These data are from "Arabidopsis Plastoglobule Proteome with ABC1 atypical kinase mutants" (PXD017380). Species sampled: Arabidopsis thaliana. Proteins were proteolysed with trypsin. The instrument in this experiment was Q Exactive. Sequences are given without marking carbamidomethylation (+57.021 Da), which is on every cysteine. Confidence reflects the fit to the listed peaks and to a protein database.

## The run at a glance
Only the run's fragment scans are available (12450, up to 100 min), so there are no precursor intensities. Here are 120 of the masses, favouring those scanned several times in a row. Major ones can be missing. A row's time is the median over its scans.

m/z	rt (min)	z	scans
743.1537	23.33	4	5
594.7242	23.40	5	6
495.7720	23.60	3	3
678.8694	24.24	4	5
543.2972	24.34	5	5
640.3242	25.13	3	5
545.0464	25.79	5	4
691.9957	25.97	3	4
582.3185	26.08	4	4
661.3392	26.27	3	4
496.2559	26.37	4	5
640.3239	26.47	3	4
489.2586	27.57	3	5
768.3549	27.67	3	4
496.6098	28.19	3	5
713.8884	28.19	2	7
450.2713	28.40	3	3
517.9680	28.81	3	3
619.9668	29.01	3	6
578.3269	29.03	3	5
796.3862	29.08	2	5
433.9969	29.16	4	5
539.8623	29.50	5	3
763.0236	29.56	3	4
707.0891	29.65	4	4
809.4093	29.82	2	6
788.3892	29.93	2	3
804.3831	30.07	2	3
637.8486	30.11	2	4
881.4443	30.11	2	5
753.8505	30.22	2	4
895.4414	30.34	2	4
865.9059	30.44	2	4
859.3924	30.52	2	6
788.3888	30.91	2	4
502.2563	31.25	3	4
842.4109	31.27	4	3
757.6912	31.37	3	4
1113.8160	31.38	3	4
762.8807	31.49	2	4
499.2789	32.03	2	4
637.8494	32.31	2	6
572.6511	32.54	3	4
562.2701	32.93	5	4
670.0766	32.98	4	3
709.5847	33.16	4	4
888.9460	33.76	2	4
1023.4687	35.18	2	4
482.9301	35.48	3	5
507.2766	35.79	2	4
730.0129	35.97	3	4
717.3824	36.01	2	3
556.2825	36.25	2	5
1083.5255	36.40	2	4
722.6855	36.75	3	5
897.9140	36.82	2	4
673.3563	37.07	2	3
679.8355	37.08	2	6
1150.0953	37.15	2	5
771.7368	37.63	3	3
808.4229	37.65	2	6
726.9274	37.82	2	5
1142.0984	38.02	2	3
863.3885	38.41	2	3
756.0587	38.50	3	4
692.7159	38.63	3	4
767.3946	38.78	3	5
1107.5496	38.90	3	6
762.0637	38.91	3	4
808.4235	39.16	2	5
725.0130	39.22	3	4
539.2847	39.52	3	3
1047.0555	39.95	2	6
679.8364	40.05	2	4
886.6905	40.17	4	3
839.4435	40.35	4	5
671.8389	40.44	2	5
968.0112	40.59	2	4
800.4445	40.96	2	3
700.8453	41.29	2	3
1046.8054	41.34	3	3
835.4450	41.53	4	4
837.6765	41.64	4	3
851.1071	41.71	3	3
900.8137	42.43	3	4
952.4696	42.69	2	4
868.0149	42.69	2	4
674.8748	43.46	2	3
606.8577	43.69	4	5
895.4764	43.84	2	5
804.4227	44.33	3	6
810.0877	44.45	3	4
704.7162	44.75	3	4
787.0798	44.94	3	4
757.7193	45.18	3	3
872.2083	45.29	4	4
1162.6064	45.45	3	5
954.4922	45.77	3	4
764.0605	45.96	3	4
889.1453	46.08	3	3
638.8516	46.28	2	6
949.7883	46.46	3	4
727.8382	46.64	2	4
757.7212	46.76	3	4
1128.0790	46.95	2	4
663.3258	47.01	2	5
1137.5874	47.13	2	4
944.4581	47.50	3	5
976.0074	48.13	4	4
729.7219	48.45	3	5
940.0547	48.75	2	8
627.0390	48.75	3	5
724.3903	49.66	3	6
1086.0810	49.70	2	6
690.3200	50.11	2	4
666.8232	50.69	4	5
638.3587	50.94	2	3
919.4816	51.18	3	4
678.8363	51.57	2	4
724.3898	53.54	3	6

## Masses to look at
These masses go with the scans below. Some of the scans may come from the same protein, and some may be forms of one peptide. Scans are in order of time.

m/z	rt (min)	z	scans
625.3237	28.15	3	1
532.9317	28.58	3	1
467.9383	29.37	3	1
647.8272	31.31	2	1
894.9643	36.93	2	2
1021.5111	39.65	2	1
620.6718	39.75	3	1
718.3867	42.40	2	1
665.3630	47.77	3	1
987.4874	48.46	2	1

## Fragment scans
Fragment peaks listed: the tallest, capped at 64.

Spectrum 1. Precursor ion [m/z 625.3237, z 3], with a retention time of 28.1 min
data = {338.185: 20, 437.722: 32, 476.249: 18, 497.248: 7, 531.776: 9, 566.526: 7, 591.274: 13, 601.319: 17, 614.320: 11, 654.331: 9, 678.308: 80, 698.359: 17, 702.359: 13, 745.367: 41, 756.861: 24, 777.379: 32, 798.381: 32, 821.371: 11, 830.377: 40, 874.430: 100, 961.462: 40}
Marked peaks: y4+ 476.249, y5+ 591.274, y6+ 678.308, y7+ 777.379, y8+ 874.430, y8++ 437.722, y9+ 961.462
Putative IDs:
1) VVKEDQLTSPVSDSVDR, probability 90%
Protein: Protein THALLO (THAL, Q8L3P4)

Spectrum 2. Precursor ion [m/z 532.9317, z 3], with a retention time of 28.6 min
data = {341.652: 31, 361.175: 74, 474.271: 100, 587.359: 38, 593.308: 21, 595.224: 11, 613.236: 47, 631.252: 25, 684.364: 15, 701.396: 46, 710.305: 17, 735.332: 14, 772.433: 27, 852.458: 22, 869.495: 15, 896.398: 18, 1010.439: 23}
Marked peaks: y4+ 474.271, y5+ 587.359, y6+ 701.396, y7+ 772.433, y8+ 869.495, b5+ 631.252, b8+ 896.398, b9+ 1010.439, y6-NH3+ 684.364, y8-NH3+ 852.458, b5-H2O+ 613.236, b6-H2O+ 710.305
Putative IDs:
1) EYNHSPPANLLEGR, probability 90%
Protein: Phospholipid:diacylglycerol acyltransferase 1 (PDAT1, Q9FNA9)

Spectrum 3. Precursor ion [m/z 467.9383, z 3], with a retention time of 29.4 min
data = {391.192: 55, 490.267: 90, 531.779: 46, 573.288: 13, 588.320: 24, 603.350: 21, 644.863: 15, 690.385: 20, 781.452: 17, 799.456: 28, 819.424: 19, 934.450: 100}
Marked peaks: y3+ 391.192, y4+ 490.267, y5+ 603.350, y6+ 690.385, y7+ 819.424, y8+ 934.450, y9++ 531.779, y10++ 588.320, y11++ 644.863, b7+ 799.456, b7-H2O+ 781.452
Putative IDs:
1) ILLKDESIVESR, probability 99%
Protein: Uncharacterized protein (At3g19240, A0A384LQM2)

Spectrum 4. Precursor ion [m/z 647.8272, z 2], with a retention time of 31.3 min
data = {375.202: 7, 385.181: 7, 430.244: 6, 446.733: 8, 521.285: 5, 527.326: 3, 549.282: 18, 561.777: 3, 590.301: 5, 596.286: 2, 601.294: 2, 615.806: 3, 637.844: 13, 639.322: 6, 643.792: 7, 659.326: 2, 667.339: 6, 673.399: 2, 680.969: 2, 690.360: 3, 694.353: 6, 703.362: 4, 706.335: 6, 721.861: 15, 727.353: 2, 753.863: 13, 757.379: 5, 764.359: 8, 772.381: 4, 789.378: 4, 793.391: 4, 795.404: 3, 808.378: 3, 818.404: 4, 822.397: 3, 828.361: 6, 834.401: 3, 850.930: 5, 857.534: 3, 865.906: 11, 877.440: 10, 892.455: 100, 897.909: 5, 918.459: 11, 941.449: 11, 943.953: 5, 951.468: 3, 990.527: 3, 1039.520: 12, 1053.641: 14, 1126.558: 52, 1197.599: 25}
Marked peaks: y5+ 667.339, y6+ 795.404, y7+ 892.455, y7++ 446.733, y8+ 1039.520, y9+ 1126.558, y10+ 1197.599, y10-H2O++ 590.301, prec-NH3++ 639.322
Putative IDs:
1) PASFPQYVTER, probability 99%
Protein: Phospholipid:diacylglycerol acyltransferase 1 (PDAT1, Q9FNA9)

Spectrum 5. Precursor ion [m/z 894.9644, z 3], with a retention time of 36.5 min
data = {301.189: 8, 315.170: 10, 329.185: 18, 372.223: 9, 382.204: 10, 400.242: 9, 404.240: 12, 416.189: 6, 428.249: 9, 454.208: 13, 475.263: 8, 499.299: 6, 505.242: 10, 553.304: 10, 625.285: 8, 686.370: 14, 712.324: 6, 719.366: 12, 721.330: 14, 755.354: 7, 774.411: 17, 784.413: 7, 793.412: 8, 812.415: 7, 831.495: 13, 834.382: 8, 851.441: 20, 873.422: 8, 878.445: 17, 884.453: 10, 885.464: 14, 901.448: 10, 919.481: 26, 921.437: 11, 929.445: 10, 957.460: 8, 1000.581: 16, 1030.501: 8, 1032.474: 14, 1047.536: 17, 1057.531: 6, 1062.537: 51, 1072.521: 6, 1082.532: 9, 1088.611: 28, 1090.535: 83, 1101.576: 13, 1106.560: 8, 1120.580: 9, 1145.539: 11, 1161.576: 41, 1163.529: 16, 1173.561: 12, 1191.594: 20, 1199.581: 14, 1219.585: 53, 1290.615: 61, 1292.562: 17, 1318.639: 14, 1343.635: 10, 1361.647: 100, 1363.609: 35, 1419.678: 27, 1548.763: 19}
Marked peaks: -
Putative IDs: unknown

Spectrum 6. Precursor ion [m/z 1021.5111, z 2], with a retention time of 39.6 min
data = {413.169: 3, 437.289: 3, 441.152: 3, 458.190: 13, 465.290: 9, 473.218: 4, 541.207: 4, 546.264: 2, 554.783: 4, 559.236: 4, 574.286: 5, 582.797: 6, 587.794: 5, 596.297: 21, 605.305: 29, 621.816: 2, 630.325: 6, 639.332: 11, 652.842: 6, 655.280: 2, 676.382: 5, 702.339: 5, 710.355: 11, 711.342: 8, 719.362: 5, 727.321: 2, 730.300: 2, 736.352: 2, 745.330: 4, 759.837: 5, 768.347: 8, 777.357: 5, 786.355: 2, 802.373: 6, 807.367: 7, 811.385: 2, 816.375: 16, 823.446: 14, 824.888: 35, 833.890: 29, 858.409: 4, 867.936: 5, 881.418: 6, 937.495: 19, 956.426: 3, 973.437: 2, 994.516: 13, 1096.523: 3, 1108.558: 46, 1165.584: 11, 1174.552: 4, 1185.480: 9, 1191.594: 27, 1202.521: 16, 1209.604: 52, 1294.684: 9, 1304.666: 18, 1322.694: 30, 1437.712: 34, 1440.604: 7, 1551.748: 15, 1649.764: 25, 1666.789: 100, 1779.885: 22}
Marked peaks: -
Putative IDs: none found

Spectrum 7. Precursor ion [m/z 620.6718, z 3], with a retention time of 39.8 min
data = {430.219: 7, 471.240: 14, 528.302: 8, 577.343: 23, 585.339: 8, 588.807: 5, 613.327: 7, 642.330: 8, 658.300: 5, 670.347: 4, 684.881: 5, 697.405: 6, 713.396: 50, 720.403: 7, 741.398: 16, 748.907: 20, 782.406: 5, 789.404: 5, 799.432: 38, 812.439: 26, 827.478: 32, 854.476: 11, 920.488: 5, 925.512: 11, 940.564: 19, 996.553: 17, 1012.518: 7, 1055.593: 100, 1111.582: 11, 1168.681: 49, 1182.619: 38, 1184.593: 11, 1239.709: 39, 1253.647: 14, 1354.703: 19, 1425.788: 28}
Marked peaks: y5+ 577.343, y7+ 827.478, y8+ 940.564, y9+ 1055.593, y9++ 528.302, y10+ 1168.681, y11+ 1239.709, y12++ 684.881, y13+ 1425.788, y13++ 713.396, y14++ 748.907, y15++ 799.432, b12++ 642.330
Putative IDs:
1) VYTAGEAIDLLHYVAPK, probability 99%
Protein: Phospholipid:diacylglycerol acyltransferase 1 (PDAT1, Q9FNA9)

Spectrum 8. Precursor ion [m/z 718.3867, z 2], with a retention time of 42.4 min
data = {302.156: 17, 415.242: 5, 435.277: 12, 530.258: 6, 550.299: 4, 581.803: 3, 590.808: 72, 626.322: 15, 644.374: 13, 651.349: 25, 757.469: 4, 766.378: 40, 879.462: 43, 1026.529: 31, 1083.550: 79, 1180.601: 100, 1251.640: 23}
Marked peaks: y3+ 435.277, y4+ 550.299, y5+ 651.349, y6+ 766.378, y7+ 879.462, y8+ 1026.529, y9+ 1083.550, y10+ 1180.601, y10++ 590.808, y11+ 1251.640, y11++ 626.322, y10-H2O++ 581.803
Putative IDs:
1) AIAPGFLDTDIFR, probability 99%
Protein: Phospholipid:diacylglycerol acyltransferase 1 (PDAT1, Q9FNA9)

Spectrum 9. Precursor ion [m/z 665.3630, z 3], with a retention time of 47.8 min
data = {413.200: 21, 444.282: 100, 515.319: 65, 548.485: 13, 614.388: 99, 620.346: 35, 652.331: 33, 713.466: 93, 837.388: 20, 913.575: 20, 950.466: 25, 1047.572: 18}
Marked peaks: y4+ 444.282, y5+ 515.319, y6+ 614.388, y7+ 713.466, y9+ 913.575, b7+ 837.388, b8+ 950.466
Putative IDs:
1) FYNPISDIESLVVAPISK selected as M+2, probability 90%
Protein: Probable pre-mRNA-splicing factor ATP-dependent RNA helicase DEAH9 (At4g18465, F4JRJ6)

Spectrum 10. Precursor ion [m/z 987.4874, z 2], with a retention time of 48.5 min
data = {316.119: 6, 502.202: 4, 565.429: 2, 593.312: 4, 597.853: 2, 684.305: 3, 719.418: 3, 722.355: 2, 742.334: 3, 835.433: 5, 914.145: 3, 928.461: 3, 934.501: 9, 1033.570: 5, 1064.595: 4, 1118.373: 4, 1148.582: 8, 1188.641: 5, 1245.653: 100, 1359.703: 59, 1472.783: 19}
Marked peaks: y5+ 593.312, y6+ 722.355, y7+ 835.433, y8+ 934.501, y9+ 1033.570, y10+ 1148.582, y11+ 1245.653, y12+ 1359.703, y13+ 1472.783, b3+ 316.119, b4+ 502.202
Putative IDs:
1) AEDWLNPDVVLEAFEAR, probability 99%
Protein: Peroxisomal acyl-coenzyme A oxidase 1 (ACX1, O65202)

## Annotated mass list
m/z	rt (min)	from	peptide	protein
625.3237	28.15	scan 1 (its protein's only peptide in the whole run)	VVKEDQLTSPVSDSVDR	THAL (rests on one peptide)
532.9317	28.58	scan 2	EYNHSPPANLLEGR	PDAT1
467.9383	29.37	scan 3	ILLKDESIVESR	Uncharacterized protein (A0A384LQM2)
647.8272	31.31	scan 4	PASFPQYVTER	PDAT1
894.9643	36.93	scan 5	no label	-
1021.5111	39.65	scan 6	no label	-
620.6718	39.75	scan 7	VYTAGEAIDLLHYVAPK	PDAT1
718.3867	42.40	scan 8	AIAPGFLDTDIFR	PDAT1
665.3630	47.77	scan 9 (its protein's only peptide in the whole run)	FYNPISDIESLVVAPISK selected as M+2	At4g18465 (rests on one peptide)
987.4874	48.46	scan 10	AEDWLNPDVVLEAFEAR	ACX1

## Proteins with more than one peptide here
- Scans 2, 4, 7 and 8: 4 peptides of Phospholipid:diacylglycerol acyltransferase 1 (PDAT1, Q9FNA9). These scans cover residues 76-86, 319-331, 460-476 and 606-619 of its 671 residues.